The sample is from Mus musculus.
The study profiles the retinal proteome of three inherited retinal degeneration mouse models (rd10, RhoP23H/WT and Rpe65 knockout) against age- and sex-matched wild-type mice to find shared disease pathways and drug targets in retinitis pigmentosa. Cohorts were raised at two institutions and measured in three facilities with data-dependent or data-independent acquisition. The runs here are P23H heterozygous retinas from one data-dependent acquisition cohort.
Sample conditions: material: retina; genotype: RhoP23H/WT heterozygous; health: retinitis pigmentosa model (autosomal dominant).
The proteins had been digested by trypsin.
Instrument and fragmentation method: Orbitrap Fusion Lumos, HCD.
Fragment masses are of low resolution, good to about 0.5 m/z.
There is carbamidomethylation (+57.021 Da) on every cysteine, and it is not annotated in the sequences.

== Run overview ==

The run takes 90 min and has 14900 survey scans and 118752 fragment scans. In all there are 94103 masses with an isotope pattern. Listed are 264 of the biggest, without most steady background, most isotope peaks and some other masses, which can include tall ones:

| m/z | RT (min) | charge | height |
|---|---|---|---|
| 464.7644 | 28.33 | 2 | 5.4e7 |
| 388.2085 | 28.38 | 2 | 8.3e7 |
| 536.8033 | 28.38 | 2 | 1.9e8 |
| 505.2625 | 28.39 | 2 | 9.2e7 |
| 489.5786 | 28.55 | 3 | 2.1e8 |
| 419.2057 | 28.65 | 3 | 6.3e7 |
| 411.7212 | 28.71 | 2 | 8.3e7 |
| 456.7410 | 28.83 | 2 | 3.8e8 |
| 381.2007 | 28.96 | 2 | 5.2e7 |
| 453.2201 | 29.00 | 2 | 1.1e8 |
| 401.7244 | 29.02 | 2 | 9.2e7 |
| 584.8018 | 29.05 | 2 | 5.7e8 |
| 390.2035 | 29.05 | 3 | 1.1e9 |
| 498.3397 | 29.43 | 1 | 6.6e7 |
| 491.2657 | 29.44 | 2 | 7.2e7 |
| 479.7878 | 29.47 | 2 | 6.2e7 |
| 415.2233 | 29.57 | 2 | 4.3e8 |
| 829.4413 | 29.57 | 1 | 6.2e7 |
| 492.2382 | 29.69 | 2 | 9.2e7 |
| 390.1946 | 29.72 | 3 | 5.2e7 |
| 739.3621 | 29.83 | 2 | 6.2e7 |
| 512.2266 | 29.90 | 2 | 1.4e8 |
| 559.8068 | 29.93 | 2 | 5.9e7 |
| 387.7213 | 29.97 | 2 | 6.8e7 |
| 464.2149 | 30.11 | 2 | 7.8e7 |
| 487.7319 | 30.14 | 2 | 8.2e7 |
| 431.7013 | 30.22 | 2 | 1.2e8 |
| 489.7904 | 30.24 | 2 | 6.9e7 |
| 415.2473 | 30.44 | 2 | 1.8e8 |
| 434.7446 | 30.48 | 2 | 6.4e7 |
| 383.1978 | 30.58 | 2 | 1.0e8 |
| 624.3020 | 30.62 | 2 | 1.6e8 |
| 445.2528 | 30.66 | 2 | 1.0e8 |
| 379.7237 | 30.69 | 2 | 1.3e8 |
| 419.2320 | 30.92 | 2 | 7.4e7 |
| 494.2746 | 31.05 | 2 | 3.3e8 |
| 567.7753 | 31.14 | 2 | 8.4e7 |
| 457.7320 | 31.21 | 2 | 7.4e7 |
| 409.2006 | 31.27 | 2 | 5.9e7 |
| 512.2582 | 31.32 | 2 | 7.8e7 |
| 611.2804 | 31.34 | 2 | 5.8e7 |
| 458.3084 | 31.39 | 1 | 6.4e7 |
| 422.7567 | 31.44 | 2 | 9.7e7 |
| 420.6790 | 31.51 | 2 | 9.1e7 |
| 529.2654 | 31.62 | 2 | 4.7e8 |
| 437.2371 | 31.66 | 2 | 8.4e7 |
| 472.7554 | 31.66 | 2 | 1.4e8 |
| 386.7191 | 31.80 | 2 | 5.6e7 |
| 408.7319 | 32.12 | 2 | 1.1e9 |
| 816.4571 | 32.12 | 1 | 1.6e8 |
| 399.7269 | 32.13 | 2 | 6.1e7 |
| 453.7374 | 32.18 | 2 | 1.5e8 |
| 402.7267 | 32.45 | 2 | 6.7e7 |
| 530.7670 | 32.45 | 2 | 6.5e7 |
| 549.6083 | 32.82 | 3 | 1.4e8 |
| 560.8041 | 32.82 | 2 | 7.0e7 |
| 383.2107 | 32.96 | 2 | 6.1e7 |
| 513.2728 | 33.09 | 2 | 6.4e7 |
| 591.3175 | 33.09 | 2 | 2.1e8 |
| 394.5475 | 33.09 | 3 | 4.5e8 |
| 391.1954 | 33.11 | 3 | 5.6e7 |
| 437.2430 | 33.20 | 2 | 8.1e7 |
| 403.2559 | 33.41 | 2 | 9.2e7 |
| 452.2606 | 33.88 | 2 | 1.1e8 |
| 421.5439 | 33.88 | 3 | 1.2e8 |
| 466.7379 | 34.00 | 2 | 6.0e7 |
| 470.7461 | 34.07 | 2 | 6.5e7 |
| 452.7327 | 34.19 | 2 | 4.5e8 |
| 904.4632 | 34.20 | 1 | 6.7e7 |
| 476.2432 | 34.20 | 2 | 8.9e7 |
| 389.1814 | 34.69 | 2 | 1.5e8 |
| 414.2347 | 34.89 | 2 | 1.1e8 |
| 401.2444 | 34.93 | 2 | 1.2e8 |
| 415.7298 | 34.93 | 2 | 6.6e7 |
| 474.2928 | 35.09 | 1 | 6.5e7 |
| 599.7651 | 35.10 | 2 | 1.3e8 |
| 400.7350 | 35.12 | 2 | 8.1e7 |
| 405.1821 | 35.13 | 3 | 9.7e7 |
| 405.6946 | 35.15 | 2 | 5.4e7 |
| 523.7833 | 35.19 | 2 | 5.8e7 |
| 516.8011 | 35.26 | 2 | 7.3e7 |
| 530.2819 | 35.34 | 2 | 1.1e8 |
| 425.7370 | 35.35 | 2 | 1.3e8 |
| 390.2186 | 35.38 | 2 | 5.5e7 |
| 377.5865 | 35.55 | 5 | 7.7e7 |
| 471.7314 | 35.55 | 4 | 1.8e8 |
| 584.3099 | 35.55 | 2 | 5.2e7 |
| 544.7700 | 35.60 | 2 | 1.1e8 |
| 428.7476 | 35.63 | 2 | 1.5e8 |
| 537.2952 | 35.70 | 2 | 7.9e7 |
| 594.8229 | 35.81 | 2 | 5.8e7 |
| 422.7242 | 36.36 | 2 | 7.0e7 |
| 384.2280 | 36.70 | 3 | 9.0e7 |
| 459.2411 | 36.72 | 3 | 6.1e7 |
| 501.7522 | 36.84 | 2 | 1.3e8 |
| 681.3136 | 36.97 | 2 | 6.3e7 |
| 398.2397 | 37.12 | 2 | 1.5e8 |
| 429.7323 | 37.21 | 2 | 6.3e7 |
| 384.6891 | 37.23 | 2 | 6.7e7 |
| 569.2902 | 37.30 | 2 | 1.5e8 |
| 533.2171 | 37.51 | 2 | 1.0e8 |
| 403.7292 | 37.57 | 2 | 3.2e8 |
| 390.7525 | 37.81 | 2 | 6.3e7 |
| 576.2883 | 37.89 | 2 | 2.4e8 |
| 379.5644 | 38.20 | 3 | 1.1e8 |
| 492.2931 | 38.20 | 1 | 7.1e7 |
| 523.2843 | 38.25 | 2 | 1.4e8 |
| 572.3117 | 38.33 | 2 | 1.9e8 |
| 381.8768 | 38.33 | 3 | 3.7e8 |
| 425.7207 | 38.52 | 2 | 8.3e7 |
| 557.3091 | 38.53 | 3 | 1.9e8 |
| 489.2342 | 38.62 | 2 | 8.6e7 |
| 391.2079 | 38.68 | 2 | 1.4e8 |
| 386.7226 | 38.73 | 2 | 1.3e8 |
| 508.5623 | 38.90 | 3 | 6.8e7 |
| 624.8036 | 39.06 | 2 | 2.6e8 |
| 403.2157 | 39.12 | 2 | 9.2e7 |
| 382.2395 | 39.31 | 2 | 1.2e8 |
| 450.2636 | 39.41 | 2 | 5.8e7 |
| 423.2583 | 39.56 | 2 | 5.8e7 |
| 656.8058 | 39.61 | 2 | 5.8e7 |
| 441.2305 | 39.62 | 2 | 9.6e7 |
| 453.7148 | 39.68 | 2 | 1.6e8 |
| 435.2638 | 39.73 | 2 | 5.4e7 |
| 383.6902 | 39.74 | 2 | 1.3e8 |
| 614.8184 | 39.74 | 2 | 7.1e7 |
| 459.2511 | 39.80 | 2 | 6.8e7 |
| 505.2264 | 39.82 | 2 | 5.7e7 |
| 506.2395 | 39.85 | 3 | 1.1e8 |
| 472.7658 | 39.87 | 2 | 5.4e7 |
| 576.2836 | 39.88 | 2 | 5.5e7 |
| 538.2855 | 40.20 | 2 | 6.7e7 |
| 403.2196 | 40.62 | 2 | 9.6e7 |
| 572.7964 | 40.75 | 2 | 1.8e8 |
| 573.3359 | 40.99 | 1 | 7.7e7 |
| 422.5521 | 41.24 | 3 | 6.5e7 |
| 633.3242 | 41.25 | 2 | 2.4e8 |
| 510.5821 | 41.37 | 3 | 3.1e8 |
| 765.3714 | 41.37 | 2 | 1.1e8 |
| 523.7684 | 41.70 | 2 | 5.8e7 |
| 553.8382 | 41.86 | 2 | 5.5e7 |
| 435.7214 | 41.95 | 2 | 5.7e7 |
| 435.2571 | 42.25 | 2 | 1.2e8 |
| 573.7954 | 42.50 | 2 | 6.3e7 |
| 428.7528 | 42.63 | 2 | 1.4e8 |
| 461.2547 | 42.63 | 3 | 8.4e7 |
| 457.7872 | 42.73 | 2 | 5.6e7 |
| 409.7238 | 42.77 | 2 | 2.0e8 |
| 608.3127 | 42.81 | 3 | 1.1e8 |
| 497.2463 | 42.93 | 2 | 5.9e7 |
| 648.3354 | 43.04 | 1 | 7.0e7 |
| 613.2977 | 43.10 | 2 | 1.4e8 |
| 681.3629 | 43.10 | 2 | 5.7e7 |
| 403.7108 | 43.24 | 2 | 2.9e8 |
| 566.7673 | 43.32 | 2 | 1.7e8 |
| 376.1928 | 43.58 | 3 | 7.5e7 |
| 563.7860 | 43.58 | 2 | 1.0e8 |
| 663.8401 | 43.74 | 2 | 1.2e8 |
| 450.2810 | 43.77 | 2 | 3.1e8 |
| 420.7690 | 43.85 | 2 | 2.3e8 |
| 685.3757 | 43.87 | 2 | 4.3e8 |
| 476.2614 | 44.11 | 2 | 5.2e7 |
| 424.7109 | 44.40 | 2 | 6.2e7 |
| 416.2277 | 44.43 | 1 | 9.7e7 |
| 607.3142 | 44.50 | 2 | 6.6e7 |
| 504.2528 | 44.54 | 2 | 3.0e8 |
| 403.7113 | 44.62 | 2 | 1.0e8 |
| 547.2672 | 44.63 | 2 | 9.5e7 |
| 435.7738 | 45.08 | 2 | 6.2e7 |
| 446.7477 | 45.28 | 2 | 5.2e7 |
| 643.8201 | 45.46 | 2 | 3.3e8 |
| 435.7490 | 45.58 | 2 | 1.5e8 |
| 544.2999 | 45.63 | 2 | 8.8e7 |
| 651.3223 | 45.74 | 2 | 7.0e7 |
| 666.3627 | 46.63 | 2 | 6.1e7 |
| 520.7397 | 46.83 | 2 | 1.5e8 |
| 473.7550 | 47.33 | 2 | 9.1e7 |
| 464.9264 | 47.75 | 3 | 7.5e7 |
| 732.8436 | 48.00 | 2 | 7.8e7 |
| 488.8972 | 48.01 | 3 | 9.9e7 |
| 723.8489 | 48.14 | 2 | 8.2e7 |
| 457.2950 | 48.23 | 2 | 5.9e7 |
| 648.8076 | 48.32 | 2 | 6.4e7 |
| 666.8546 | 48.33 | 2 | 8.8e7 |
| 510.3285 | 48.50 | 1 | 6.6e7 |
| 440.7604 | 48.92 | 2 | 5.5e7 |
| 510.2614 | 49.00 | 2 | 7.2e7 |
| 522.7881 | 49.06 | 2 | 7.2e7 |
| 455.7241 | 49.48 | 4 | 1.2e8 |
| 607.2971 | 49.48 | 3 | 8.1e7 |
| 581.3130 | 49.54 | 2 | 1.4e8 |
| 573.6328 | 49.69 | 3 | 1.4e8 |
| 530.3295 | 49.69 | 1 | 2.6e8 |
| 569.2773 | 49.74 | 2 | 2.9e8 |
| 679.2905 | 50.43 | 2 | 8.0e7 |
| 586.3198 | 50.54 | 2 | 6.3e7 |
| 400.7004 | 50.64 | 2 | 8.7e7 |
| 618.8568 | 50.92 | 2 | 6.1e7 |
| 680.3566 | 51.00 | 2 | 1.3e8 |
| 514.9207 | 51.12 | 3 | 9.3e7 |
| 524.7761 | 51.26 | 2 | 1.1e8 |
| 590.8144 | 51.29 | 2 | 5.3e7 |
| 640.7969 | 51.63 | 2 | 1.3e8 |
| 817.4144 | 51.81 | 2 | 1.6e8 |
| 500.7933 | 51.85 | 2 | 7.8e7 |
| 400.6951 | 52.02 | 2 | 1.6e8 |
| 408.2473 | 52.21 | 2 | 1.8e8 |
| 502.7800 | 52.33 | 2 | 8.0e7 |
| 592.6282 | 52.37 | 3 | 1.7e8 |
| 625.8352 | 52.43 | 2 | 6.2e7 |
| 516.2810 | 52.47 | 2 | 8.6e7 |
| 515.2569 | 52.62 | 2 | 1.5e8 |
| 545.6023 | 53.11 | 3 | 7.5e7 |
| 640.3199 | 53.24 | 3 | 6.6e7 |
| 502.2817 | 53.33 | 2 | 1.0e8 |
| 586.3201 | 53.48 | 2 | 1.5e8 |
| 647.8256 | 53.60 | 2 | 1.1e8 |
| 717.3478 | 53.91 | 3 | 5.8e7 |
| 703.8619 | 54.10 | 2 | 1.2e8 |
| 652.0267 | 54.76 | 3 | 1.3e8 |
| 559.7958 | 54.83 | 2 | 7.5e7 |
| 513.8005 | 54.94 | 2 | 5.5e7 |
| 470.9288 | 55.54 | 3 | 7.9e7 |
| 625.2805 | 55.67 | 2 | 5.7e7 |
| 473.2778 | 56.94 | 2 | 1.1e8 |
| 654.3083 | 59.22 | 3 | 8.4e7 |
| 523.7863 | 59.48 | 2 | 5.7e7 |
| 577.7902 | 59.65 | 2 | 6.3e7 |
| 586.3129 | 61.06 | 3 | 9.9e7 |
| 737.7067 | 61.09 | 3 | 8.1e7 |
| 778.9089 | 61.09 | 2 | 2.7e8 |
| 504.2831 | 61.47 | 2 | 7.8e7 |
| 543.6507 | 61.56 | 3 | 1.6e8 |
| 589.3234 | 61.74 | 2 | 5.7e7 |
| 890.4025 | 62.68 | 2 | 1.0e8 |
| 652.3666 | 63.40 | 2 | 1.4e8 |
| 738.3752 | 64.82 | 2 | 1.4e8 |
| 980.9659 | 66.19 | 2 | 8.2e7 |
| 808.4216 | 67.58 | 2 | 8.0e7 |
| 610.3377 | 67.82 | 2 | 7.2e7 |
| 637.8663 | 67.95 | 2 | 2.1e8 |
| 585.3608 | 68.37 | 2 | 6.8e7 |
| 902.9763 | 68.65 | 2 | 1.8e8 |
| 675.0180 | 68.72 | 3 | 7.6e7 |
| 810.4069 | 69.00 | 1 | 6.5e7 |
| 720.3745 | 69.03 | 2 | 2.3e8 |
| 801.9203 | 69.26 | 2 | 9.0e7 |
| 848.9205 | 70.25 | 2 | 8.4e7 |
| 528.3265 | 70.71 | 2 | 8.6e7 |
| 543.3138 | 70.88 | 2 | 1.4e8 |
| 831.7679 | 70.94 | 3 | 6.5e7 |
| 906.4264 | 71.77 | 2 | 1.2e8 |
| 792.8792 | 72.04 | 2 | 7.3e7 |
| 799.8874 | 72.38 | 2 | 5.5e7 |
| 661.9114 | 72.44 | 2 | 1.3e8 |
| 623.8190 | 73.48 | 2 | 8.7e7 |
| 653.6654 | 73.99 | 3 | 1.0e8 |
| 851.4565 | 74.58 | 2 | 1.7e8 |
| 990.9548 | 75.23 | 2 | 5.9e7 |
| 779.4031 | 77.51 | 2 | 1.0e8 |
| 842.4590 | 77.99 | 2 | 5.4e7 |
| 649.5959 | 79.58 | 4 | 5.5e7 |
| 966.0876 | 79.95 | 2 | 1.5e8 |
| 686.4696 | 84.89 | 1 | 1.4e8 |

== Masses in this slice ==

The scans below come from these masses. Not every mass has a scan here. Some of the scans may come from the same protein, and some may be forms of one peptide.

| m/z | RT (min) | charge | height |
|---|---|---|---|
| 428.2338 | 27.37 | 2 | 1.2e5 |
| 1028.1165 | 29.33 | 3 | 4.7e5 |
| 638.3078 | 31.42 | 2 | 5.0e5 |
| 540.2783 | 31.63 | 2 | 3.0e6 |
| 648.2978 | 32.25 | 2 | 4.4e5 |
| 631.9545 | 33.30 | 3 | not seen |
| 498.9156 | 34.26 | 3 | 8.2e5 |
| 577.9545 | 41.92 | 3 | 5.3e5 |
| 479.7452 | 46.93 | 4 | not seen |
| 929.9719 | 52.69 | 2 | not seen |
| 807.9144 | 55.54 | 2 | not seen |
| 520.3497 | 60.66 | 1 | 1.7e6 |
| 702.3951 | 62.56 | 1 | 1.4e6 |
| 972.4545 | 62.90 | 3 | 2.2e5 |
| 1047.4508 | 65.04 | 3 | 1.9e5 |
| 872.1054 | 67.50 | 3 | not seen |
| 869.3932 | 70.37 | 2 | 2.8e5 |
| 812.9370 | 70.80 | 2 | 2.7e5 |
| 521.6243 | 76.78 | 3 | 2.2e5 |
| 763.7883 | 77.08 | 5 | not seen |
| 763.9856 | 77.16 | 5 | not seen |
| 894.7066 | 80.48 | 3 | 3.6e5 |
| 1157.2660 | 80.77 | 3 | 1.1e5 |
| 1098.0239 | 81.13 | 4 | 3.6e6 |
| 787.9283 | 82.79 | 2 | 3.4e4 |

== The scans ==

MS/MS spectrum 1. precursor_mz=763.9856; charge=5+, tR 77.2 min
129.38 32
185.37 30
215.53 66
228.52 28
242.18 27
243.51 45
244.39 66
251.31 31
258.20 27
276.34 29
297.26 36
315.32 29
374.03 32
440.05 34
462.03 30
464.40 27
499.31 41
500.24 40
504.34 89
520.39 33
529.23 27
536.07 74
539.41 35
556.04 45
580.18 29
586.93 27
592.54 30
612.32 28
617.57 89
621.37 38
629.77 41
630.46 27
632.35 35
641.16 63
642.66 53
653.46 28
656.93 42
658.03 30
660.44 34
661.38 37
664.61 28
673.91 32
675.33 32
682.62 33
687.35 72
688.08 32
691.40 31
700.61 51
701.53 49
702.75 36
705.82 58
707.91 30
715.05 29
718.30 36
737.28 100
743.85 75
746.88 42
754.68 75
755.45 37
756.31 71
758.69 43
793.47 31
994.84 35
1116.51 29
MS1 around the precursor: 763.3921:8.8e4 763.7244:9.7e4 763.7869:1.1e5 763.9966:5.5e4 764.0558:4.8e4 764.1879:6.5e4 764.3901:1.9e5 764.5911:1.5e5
Annotated peaks: y2-H2O 258.20, y2 276.34, b9++ 499.31, b4 529.23, b10++ 556.04, y9++ 580.18, b6 756.31
Call: DYIHINIGALELSANHNILQIVDVCHDVEKDEK at M+1 [possible]; or DYIHINIGALELSANHNILQ[Deamidated]IVDVCHDVEKDEK [unlikely]; or DYIHINIGALELSANHN[Deamidated]ILQIVDVCHDVEKDEK [unlikely]; or DYIHINIGALELSAN[Deamidated]HNILQIVDVCHDVEKDEK [unlikely]

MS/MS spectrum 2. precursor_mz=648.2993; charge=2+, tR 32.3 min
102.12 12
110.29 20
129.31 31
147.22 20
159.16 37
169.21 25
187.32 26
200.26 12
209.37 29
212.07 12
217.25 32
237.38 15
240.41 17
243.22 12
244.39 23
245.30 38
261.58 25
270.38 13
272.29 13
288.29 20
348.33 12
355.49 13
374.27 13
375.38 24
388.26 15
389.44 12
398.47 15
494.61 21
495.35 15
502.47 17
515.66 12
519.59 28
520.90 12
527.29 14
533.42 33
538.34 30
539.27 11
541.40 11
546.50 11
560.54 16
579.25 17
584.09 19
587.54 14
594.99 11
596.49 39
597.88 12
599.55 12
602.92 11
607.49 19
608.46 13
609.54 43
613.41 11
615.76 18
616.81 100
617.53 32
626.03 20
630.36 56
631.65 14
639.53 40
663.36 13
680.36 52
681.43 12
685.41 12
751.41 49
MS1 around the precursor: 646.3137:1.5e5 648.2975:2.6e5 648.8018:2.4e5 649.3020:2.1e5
Annotated peaks: y1-H2O 129.31, y1 147.22, b2 159.16, y2-H2O 243.22, b3 288.29, y3 375.38, a5 388.26, b6-H2O 527.29, y4 538.34, y4 iso1 539.27, y5 609.54, p-H2O++ 639.53, y6 680.36, y6 iso1 681.43, y7 751.41
Call: TGEGAEAAAYNNK [confident]

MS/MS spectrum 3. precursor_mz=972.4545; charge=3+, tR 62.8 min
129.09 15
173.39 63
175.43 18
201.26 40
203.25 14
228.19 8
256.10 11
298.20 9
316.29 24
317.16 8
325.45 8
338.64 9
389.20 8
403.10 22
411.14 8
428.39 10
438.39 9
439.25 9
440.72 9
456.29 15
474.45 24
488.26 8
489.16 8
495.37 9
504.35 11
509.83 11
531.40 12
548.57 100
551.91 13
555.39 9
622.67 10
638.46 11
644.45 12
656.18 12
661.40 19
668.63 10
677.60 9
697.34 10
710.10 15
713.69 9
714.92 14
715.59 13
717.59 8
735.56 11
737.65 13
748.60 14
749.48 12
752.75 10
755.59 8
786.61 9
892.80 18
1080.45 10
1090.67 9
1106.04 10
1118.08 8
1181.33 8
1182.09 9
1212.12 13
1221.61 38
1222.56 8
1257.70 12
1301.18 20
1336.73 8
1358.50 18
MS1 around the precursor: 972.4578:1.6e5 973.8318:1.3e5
Annotated peaks: a2 173.39, y1 175.43, b2 201.26, b3-H2O 298.20, b3 316.29, b5-H2O 456.29, b5 474.45, y4-NH3 531.40, y4 548.57, y5-NH3 644.45, y5 661.40, b13++ 710.10, y6 748.60, y8 892.80, y20++ 1106.04
Call: SLDSAETYSQHAQSLDGTMGSSIPLYR at M+1 [possible]; or SLDSAETYSQ[Deamidated]HAQSLDGTMGSSIPLYR [unlikely]; or SLDSAETYSQHAQ[Deamidated]SLDGTMGSSIPLYR [unlikely]

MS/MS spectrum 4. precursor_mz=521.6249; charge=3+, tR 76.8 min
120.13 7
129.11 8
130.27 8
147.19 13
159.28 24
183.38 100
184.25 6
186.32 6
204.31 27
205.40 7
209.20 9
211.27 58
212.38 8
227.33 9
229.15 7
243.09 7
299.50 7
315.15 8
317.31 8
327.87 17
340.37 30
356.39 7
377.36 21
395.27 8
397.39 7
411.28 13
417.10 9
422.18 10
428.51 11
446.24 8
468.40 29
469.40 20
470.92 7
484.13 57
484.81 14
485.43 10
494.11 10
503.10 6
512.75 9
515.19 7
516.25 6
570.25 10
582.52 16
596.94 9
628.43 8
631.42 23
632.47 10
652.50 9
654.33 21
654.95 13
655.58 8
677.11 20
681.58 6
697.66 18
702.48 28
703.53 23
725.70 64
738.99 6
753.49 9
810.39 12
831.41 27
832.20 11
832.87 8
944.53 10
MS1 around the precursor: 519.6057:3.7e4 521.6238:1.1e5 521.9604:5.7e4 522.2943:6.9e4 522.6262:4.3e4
Annotated peaks: y1-H2O 129.11, y1 147.19, imm W 159.28, a2 183.38, b2 211.27, b3 340.37, y6++ 377.36, y3 397.39, y4 468.40, y12+++ 484.13, b5 582.52, b11++ 652.50, y5 654.33, y11++ 677.11, y12++ 725.70, y6 753.49, b7 810.39
Call: LPEELLDVWAHLK [confident]

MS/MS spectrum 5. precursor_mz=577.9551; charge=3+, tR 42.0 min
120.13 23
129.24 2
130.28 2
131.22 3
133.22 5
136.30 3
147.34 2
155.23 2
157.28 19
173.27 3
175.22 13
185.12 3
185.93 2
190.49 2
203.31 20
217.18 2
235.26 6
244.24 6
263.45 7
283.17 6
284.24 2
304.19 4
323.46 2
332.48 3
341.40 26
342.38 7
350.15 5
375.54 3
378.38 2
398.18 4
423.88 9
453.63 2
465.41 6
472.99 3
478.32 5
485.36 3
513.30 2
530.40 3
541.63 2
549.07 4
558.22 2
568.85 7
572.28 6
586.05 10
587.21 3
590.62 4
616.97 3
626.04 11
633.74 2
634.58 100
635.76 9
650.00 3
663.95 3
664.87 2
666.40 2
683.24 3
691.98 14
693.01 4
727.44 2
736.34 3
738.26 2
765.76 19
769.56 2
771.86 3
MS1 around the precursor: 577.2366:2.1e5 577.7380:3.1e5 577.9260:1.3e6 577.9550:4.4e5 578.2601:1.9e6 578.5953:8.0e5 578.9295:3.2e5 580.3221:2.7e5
Annotated peaks: imm F 120.13, y3++ 175.22, y8++ 423.88
Call: FSQVSYSSSLPSLSDK [confident]

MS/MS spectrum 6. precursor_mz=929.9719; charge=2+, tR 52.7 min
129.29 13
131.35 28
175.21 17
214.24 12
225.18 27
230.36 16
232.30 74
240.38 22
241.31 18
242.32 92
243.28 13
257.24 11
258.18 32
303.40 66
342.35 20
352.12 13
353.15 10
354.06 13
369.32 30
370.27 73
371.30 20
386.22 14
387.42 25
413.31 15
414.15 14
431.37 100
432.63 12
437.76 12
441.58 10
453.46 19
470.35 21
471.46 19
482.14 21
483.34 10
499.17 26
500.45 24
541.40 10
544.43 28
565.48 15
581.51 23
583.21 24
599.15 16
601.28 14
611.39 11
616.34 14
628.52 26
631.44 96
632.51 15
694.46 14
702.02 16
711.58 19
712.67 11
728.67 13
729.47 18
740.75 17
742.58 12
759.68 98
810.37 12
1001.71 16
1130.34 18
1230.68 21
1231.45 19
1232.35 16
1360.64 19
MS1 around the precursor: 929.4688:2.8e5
Annotated peaks: y1 175.21, a2 or y2-H2O 214.24, b2-NH3 225.18, y2 232.30, b2 242.32, y3 303.40, a3 342.35, b3 370.27, b3 iso1 371.30, y4-H2O 413.31, y4 431.37, b4 499.17, y5 544.43, y10++ 565.48, b5-NH3 611.39, b5 628.52, y6 631.44, y6 iso1 632.51, b6-H2O 711.58, b6-H2O iso1 712.67, b6 729.47, y7-NH3 742.58, y7 759.68, y9 1001.71, y11 1230.68
Call: LQQEETQLEQSIQAGR at M+1 [probable]

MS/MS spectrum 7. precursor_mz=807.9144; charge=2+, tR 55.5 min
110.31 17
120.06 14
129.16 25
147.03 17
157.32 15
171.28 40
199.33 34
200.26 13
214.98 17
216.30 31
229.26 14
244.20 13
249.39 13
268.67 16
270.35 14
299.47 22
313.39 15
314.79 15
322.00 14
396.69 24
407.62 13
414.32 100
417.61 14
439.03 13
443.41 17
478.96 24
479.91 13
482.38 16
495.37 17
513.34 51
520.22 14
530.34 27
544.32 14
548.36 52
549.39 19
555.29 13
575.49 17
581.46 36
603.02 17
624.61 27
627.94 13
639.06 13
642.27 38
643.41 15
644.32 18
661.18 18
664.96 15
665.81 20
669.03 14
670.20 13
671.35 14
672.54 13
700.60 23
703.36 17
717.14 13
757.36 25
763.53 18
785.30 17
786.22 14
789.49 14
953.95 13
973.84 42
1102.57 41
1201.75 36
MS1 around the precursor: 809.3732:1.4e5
Annotated peaks: a2 171.28, b2 199.33, b4 414.32, y7++ 439.03, b5-H2O 495.37, b5 513.34, y4-H2O 530.34, y4 548.36, y4 iso1 549.39, b6 642.27, b6 iso1 643.41, y6 763.53, y8 973.84, y9 1102.57, y10 1201.75
Call: TPSQVEPLNTEIMR [confident]

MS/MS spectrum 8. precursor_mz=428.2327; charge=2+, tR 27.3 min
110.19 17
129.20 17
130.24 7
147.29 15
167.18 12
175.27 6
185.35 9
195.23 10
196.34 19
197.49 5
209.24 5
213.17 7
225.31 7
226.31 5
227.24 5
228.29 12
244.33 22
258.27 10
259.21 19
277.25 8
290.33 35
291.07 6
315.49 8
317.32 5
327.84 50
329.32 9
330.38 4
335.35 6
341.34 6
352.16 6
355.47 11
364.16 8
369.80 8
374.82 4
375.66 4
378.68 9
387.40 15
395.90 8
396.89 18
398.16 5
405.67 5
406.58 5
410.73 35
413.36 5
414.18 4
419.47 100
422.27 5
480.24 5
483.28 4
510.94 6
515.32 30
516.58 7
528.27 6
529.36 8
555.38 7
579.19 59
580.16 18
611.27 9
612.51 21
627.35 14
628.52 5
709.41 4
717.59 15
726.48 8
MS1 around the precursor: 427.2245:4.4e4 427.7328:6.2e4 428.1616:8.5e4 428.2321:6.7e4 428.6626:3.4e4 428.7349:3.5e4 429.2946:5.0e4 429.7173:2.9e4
Annotated peaks: y1-H2O 129.20, y1 147.29, b2-NH3 209.24, y2 244.33, p-H2O++ 419.47, b5 612.51
Call: QPEKEPK [likely]

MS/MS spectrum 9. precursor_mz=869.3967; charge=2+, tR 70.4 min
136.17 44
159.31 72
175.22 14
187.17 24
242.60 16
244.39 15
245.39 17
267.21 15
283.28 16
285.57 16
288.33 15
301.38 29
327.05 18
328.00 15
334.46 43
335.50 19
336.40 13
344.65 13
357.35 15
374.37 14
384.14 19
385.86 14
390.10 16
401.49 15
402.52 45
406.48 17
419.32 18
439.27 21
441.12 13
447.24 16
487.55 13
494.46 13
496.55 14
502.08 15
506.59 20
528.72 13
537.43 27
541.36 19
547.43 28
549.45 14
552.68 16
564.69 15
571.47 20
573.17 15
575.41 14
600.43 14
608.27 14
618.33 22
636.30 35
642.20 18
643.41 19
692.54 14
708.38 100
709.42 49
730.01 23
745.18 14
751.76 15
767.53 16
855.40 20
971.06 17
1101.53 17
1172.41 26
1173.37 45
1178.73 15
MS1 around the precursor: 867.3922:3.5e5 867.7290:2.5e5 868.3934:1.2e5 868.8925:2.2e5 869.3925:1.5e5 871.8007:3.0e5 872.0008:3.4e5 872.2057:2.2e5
Annotated peaks: none made
Call: no reliable match

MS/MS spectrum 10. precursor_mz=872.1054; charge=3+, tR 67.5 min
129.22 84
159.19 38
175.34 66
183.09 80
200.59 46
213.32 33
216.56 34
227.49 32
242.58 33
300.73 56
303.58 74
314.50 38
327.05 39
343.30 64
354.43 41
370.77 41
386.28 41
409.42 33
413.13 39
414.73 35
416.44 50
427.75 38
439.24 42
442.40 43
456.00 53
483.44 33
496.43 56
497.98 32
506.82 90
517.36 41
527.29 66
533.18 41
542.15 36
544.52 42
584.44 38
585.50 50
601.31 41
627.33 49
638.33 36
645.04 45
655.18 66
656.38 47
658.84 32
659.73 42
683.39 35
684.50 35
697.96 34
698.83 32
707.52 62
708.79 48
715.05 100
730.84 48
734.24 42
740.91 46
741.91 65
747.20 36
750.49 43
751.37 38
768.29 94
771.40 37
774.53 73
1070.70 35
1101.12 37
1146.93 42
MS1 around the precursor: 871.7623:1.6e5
Annotated peaks: imm W 159.19, y1 175.34, y3 416.44, y4 517.36, b6 527.29, b12++ 542.15, b7 584.44, y6 774.53
Call: AQGAAQGAIWGAVVDTQNTEQTLQR at M+1 [likely]

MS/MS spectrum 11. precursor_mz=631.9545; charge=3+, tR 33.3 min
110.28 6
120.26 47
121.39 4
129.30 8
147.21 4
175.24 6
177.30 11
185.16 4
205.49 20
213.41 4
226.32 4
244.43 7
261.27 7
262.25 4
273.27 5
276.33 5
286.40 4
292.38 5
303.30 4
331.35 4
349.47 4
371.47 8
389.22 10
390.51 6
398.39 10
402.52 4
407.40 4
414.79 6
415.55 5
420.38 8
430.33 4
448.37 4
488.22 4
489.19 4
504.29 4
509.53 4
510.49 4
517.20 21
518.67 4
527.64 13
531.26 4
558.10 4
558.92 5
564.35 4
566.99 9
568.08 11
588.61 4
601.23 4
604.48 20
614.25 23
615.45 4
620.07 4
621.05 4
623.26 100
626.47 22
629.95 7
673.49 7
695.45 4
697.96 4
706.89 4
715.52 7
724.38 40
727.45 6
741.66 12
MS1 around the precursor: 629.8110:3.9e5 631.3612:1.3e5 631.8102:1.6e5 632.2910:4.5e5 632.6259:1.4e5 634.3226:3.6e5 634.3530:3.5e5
Annotated peaks: imm H 110.28, imm F 120.26, y1 147.21, a2 177.30, y2 261.27, y3 398.39, a5 or y11+++ 420.38, b5-H2O 430.33, b5 448.37, y5 626.47, y11++ 629.95, y12++ 673.49, y6 727.45
Call: FGSGVTSNENSSTVEHNK [confident]

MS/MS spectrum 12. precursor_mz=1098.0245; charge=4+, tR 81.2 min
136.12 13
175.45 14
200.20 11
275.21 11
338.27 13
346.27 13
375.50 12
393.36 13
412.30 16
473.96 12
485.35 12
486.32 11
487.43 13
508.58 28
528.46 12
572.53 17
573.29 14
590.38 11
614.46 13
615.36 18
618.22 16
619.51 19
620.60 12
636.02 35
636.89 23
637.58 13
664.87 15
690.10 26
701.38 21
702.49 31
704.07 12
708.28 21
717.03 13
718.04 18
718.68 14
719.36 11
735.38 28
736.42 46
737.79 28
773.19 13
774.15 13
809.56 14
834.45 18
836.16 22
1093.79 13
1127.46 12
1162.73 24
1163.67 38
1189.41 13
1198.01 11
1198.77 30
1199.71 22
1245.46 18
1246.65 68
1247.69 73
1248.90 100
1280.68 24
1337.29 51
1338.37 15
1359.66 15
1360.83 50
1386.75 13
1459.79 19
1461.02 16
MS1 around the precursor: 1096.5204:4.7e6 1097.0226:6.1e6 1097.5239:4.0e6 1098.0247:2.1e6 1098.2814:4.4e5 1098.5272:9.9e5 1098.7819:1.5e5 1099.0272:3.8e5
Annotated peaks: none made
Call: unidentified

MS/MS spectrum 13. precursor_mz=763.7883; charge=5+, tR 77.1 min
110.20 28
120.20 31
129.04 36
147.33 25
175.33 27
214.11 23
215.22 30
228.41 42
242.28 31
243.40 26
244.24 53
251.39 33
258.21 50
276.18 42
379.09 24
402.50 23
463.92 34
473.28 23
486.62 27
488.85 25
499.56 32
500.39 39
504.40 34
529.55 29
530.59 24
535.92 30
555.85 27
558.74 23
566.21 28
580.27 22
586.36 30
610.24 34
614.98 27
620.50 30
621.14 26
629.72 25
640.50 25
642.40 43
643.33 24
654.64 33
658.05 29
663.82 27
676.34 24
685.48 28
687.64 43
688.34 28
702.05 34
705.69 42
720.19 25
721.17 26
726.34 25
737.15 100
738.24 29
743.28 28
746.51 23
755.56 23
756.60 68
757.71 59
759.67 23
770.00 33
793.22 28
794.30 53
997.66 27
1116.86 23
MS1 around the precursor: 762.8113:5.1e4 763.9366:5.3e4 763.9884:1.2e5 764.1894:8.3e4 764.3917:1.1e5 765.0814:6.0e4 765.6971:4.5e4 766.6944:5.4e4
Annotated peaks: imm H 110.20, y1 147.33, y2 276.18, b6++ 379.09, b8++ 463.92, b9++ 499.56, y8++ 500.39, b10++ 555.85, y9++ 580.27, b11++ 620.50, b5 642.40, b5 iso1 643.33, y17+++ 685.48, y11++ 687.64, y12++ 737.15, b9 997.66
Call: DYIHINIGALELSANHNILQIVDVCHDVEKDEK [confident]

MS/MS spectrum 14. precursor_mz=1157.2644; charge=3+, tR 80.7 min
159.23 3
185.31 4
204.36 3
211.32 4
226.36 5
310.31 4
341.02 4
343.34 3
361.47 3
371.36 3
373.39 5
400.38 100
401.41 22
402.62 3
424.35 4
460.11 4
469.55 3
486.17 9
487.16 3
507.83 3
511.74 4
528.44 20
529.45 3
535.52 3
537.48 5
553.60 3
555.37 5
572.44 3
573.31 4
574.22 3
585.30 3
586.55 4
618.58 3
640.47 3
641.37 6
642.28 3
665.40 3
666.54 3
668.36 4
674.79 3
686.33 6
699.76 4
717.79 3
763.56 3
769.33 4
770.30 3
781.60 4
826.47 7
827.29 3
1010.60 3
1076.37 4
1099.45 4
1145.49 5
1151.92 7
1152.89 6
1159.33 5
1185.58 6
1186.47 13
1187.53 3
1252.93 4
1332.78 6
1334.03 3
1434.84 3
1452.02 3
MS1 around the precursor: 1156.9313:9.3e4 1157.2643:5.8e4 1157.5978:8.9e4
Annotated peaks: imm W 159.23, y4 400.38, y4 iso1 401.41, y5 528.44, y5 iso1 529.45, y6 641.37, y6 iso1 642.28, b7 668.36, b8-H2O 763.56, b8 781.60, y8 826.47, y8 iso1 827.29, y22++ 1159.33, y12 1185.58, b22++ 1186.47, b12 1252.93, y13 1332.78, b14-H2O 1434.84
Call: GSVPIVN[Deamidated]LKDEVLSPSWDSLFSGSQGQLQPGAR [possible]; or GSVPIVNLKDEVLSPSWDSLFSGSQGQLQPGAR at M+1 [unlikely]; or GSVPIVNLKDEVLSPSWDSLFSGSQ[Deamidated]GQLQPGAR [unlikely]

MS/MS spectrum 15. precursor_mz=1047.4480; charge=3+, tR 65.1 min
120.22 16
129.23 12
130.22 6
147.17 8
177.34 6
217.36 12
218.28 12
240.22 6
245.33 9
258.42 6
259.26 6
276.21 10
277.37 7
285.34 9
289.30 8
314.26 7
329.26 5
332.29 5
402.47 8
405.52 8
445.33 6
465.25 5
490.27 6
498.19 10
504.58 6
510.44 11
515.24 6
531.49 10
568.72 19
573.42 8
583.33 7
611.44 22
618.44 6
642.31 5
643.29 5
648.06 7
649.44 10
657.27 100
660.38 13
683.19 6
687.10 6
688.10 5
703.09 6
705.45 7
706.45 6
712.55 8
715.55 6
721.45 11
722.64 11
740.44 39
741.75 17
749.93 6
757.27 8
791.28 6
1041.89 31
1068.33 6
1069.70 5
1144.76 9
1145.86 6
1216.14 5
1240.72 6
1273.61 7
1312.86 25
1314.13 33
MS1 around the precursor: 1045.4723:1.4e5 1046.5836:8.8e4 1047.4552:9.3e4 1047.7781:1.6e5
Annotated peaks: imm F 120.22, y1-H2O 129.23, y1 147.17, y2 218.28, b2 289.30, y3-H2O 329.26, b3 402.47, b8++ 498.19, y4 510.44, b4 531.49, y5 611.44, y11++ 657.27, b5 660.38, y6 740.44, b13++ 749.93, p-H2O+++ 1041.89, y11 1312.86
Call: CKLEEMGFQ[Deamidated]DSDGDSQPFSLQETYEAK [possible]; or CKLEEMGFQDSDGDSQ[Deamidated]PFSLQETYEAK [unlikely]; or CKLEEMGFQDSDGDSQPFSLQ[Deamidated]ETYEAK [unlikely]; or CKLEEMGFQDSDGDSQPFSLQETYEAK at M+1 [unlikely]

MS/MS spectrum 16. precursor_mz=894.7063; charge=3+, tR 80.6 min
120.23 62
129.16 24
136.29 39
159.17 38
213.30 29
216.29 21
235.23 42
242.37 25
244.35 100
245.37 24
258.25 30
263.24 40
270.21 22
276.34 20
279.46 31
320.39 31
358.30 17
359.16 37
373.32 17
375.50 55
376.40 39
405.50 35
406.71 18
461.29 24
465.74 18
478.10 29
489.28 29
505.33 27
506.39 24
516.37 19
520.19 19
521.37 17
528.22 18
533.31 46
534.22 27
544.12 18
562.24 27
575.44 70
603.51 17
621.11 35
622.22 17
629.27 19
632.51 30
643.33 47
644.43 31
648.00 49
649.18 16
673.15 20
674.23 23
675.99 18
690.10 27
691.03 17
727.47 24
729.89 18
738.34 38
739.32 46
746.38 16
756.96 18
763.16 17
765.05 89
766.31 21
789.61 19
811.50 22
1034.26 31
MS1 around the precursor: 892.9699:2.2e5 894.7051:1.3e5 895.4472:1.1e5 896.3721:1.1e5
Annotated peaks: imm F 120.23, y1-H2O 129.16, imm Y 136.29, imm W 159.17, a2 235.23, y2 244.35, b2 263.24, b3 320.39, y3-NH3 358.30, y3 375.50, y5 575.44, y6 738.34, y13++ 765.05
Call: DFGWDPCFQPDGYEQTYAEMPK at M+1 [probable]

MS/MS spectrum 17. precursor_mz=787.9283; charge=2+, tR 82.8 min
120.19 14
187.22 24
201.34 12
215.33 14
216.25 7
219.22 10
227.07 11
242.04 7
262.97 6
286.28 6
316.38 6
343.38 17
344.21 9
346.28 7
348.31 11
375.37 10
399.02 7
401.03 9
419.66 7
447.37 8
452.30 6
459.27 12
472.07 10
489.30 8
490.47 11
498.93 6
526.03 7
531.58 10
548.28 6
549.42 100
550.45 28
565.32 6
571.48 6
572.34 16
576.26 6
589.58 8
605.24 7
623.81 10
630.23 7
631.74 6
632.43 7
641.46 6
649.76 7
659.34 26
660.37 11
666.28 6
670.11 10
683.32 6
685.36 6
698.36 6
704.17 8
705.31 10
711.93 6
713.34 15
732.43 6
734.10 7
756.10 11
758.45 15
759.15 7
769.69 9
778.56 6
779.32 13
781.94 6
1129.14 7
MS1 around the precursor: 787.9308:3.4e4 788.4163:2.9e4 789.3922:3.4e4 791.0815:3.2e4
Annotated peaks: b2 219.22, y3 346.28, b3 348.31, b4 447.37, y4 459.27, a5 548.28, y5 572.34, b5 576.26, y6-H2O 641.46, y6 659.34, y6 iso1 660.37, y12-H2O++ 670.11, y7 758.45
Call: FAEVEQLVSLLNGR [confident]

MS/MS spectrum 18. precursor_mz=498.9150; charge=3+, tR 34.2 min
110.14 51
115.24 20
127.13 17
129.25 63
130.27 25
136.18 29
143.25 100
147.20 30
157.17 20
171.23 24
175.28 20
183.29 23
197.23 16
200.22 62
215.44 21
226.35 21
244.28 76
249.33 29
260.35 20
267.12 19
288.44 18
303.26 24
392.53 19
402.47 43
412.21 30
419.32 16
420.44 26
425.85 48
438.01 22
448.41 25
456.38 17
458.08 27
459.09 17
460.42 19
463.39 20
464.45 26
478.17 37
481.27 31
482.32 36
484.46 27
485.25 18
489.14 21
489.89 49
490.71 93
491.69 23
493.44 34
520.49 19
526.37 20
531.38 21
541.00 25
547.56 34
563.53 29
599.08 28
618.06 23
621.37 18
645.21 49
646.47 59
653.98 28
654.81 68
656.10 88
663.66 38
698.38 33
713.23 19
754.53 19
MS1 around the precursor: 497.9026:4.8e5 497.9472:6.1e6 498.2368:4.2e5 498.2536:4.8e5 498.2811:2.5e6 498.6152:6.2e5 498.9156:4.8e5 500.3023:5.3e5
Annotated peaks: imm H 110.14, a2 143.25, b2 171.23, y1 175.28, y2 303.26, y3 402.47, b8++ 425.85, y4 531.38, b10++ 547.56, y9++ 563.53, y10++ 599.08, y5 645.21
Call: GIQAHEVDNEVQR [confident]

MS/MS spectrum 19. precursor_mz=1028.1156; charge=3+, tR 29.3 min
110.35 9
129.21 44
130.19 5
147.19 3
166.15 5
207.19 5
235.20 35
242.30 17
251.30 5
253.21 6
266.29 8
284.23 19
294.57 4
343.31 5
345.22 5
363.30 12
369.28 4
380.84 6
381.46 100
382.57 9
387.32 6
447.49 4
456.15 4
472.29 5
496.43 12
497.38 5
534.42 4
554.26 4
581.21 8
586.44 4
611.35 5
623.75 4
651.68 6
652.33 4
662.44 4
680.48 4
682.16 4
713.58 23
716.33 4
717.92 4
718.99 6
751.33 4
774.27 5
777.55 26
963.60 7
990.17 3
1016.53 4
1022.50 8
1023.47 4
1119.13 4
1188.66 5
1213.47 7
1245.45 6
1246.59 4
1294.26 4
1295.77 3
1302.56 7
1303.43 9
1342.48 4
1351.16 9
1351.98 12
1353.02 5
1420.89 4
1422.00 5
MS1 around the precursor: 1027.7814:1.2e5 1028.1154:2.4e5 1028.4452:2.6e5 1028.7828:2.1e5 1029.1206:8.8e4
Annotated peaks: imm H 110.35, y1-H2O 129.21, y1 147.19, b2 242.30, y2-H2O 266.29, y2 284.23, b3 343.31, y3-H2O 363.30, y3 381.46, y3 iso1 382.57, b4 472.29, y4 496.43, y4 iso1 497.38, b5 586.44, y5 611.35, b16++ 718.99, y6 774.27, y11 1188.66, y12 1245.45, y12 iso1 1246.59, y13 1302.56, b31++ 1351.16, y32++ 1420.89
Call: LKTENAGDQHGGGGGGGSGAAGGGGGENYDDPHK at M+1 [likely]; or LKTENAGDQ[Deamidated]HGGGGGGGSGAAGGGGGENYDDPHK [unlikely]

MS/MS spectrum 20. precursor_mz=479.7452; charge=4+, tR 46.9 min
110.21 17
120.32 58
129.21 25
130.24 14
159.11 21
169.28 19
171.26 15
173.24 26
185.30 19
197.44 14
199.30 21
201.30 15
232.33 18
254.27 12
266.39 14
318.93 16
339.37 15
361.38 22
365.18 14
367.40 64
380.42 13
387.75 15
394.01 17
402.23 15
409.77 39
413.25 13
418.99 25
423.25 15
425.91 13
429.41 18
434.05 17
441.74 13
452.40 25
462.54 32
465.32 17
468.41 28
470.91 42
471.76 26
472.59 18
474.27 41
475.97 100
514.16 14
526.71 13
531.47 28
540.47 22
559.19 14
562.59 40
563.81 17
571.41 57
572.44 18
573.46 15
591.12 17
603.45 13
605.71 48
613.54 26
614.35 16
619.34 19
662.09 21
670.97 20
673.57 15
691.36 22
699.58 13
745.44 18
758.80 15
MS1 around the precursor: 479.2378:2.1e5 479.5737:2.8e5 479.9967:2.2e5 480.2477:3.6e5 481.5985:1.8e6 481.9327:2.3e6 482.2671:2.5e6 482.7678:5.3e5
Annotated peaks: imm H 110.21, imm F 120.32, imm W 159.11, y2 232.33, y3 361.38, y7++ 418.99, b3 429.41, y4 474.27, y8++ 475.97, b13+++ 562.59, y5 571.41, y5 iso1 572.44, y10++ 613.54, y11++ 670.97, b10++ 673.57, b5 691.36, y6 699.58
Call: KWNFDFQNHKPLEGR [confident]

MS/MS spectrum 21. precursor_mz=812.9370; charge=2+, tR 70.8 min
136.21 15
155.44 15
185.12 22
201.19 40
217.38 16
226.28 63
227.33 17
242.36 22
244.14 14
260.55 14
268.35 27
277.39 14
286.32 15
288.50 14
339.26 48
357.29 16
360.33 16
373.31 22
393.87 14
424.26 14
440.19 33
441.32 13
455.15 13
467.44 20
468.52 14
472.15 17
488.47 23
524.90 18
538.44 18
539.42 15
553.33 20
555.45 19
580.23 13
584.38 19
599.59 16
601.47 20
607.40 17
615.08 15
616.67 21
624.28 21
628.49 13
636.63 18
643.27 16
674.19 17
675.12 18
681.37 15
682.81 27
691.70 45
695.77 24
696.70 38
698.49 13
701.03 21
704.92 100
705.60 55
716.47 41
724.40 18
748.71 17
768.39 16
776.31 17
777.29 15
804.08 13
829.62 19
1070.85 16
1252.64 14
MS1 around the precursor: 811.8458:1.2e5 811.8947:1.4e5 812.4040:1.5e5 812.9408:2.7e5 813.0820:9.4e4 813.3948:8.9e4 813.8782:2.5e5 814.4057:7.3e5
Annotated peaks: a3 286.32, y3 360.33, b4-H2O 424.26, y8++ 472.15, y4 488.47, b5-NH3 538.44, b5 555.45, y5 601.47, y6-H2O 698.49, y12++ 704.92, y6 716.47, p-H2O++ 804.08, y7 829.62, y9 1070.85
Call: DTPQLQLLDLQANR [confident]

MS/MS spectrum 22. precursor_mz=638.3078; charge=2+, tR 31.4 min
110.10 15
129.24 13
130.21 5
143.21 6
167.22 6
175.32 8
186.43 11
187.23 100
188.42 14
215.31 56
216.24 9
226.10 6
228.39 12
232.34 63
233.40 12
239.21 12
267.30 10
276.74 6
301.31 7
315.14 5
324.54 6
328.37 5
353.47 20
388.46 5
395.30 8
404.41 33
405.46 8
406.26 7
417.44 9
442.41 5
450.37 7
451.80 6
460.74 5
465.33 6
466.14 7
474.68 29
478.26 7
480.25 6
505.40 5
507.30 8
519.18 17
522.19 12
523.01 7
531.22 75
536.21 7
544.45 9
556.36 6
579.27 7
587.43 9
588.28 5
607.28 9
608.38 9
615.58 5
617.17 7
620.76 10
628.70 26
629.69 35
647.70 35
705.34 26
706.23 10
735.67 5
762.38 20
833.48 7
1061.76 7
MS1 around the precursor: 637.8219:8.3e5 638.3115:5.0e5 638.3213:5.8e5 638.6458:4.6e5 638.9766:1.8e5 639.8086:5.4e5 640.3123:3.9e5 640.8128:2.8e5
Annotated peaks: y1 175.32, a2 187.23, b2 215.31, y2 232.34, y6++ 324.54, b3 328.37, y4 404.41, y4 iso1 405.46, y8++ 417.44, y5 519.18, y10++ 531.22, p-H2O++ 629.69, y6 647.70, y7 762.38, y8 833.48, y10 1061.76
Call: TIIN[Deamidated]ADKDGDGR [probable]

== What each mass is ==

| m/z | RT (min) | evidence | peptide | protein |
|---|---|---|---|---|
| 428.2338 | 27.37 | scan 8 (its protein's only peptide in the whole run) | QPEKEPK (uncertain) | Usp27x, if the peptide is right (rests on one peptide) |
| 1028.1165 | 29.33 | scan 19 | LKTENAGDQHGGGGGGGSGAAGGGGGENYDDPHK at M+1 (uncertain) | Hnrnpl, if the peptide is right |
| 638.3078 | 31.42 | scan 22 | TIIN[Deamidated]ADKDGDGR | Ppp3r1 |
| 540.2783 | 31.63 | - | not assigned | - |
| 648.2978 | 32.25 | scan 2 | TGEGAEAAAYNNK | Lrit1 |
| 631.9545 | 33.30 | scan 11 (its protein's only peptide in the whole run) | FGSGVTSNENSSTVEHNK | Erich5 (rests on one peptide) |
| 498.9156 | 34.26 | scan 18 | GIQAHEVDNEVQR | Abca8a |
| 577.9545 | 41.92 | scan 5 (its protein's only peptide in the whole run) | FSQVSYSSSLPSLSDK | Vmn2r55 (rests on one peptide) |
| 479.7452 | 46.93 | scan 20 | KWNFDFQNHKPLEGR | Cdkn1b |
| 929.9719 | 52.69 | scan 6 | LQQEETQLEQSIQAGR at M+1 | Eps15l1 |
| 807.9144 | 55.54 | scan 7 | TPSQVEPLNTEIMR | Abca8a (or a close relative) |
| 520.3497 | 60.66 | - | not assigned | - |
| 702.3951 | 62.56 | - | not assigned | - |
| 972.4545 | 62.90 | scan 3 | SLDSAETYSQHAQSLDGTMGSSIPLYR at M+1 (modification uncertain) | Sorbs2 |
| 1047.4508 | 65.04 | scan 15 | CKLEEMGFQ[Deamidated]DSDGDSQPFSLQETYEAK (modification uncertain) | Septin8 |
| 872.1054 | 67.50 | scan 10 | AQGAAQGAIWGAVVDTQNTEQTLQR at M+1 (uncertain) | Lamb2, if the peptide is right |
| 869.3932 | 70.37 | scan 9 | not assigned | - |
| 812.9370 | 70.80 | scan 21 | DTPQLQLLDLQANR | Lrit1 |
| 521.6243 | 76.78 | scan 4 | LPEELLDVWAHLK | Lrit1 |
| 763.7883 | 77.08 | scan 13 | DYIHINIGALELSANHNILQIVDVCHDVEKDEK | Ddx5 |
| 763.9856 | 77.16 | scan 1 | DYIHINIGALELSANHNILQIVDVCHDVEKDEK at M+1 (modification uncertain) | Ddx5 |
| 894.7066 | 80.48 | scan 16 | DFGWDPCFQPDGYEQTYAEMPK at M+1 | Itpa |
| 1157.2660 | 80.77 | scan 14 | GSVPIVN[Deamidated]LKDEVLSPSWDSLFSGSQGQLQPGAR (modification uncertain) | Col18a1 |
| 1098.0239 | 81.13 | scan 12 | not assigned | - |
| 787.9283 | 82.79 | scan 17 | FAEVEQLVSLLNGR | Abca8a |

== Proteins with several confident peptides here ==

- Scans 2, 4 and 21: 3 peptides of Leucine-rich repeat, immunoglobulin-like domain and transmembrane domain-containing protein 1 (Lrit1, Q8K099). These scans cover residues 129-142, 170-182 and 366-378 of its 624 residues.
- Scans 7, 17 and 18: 3 peptides of ABC-type organic anion transporter ABCA8A (Abca8a, Q8K442). These scans cover residues 585-597, 816-829 and 1520-1533 of its 1620 residues. 1 of the peptides could also come from a close relative.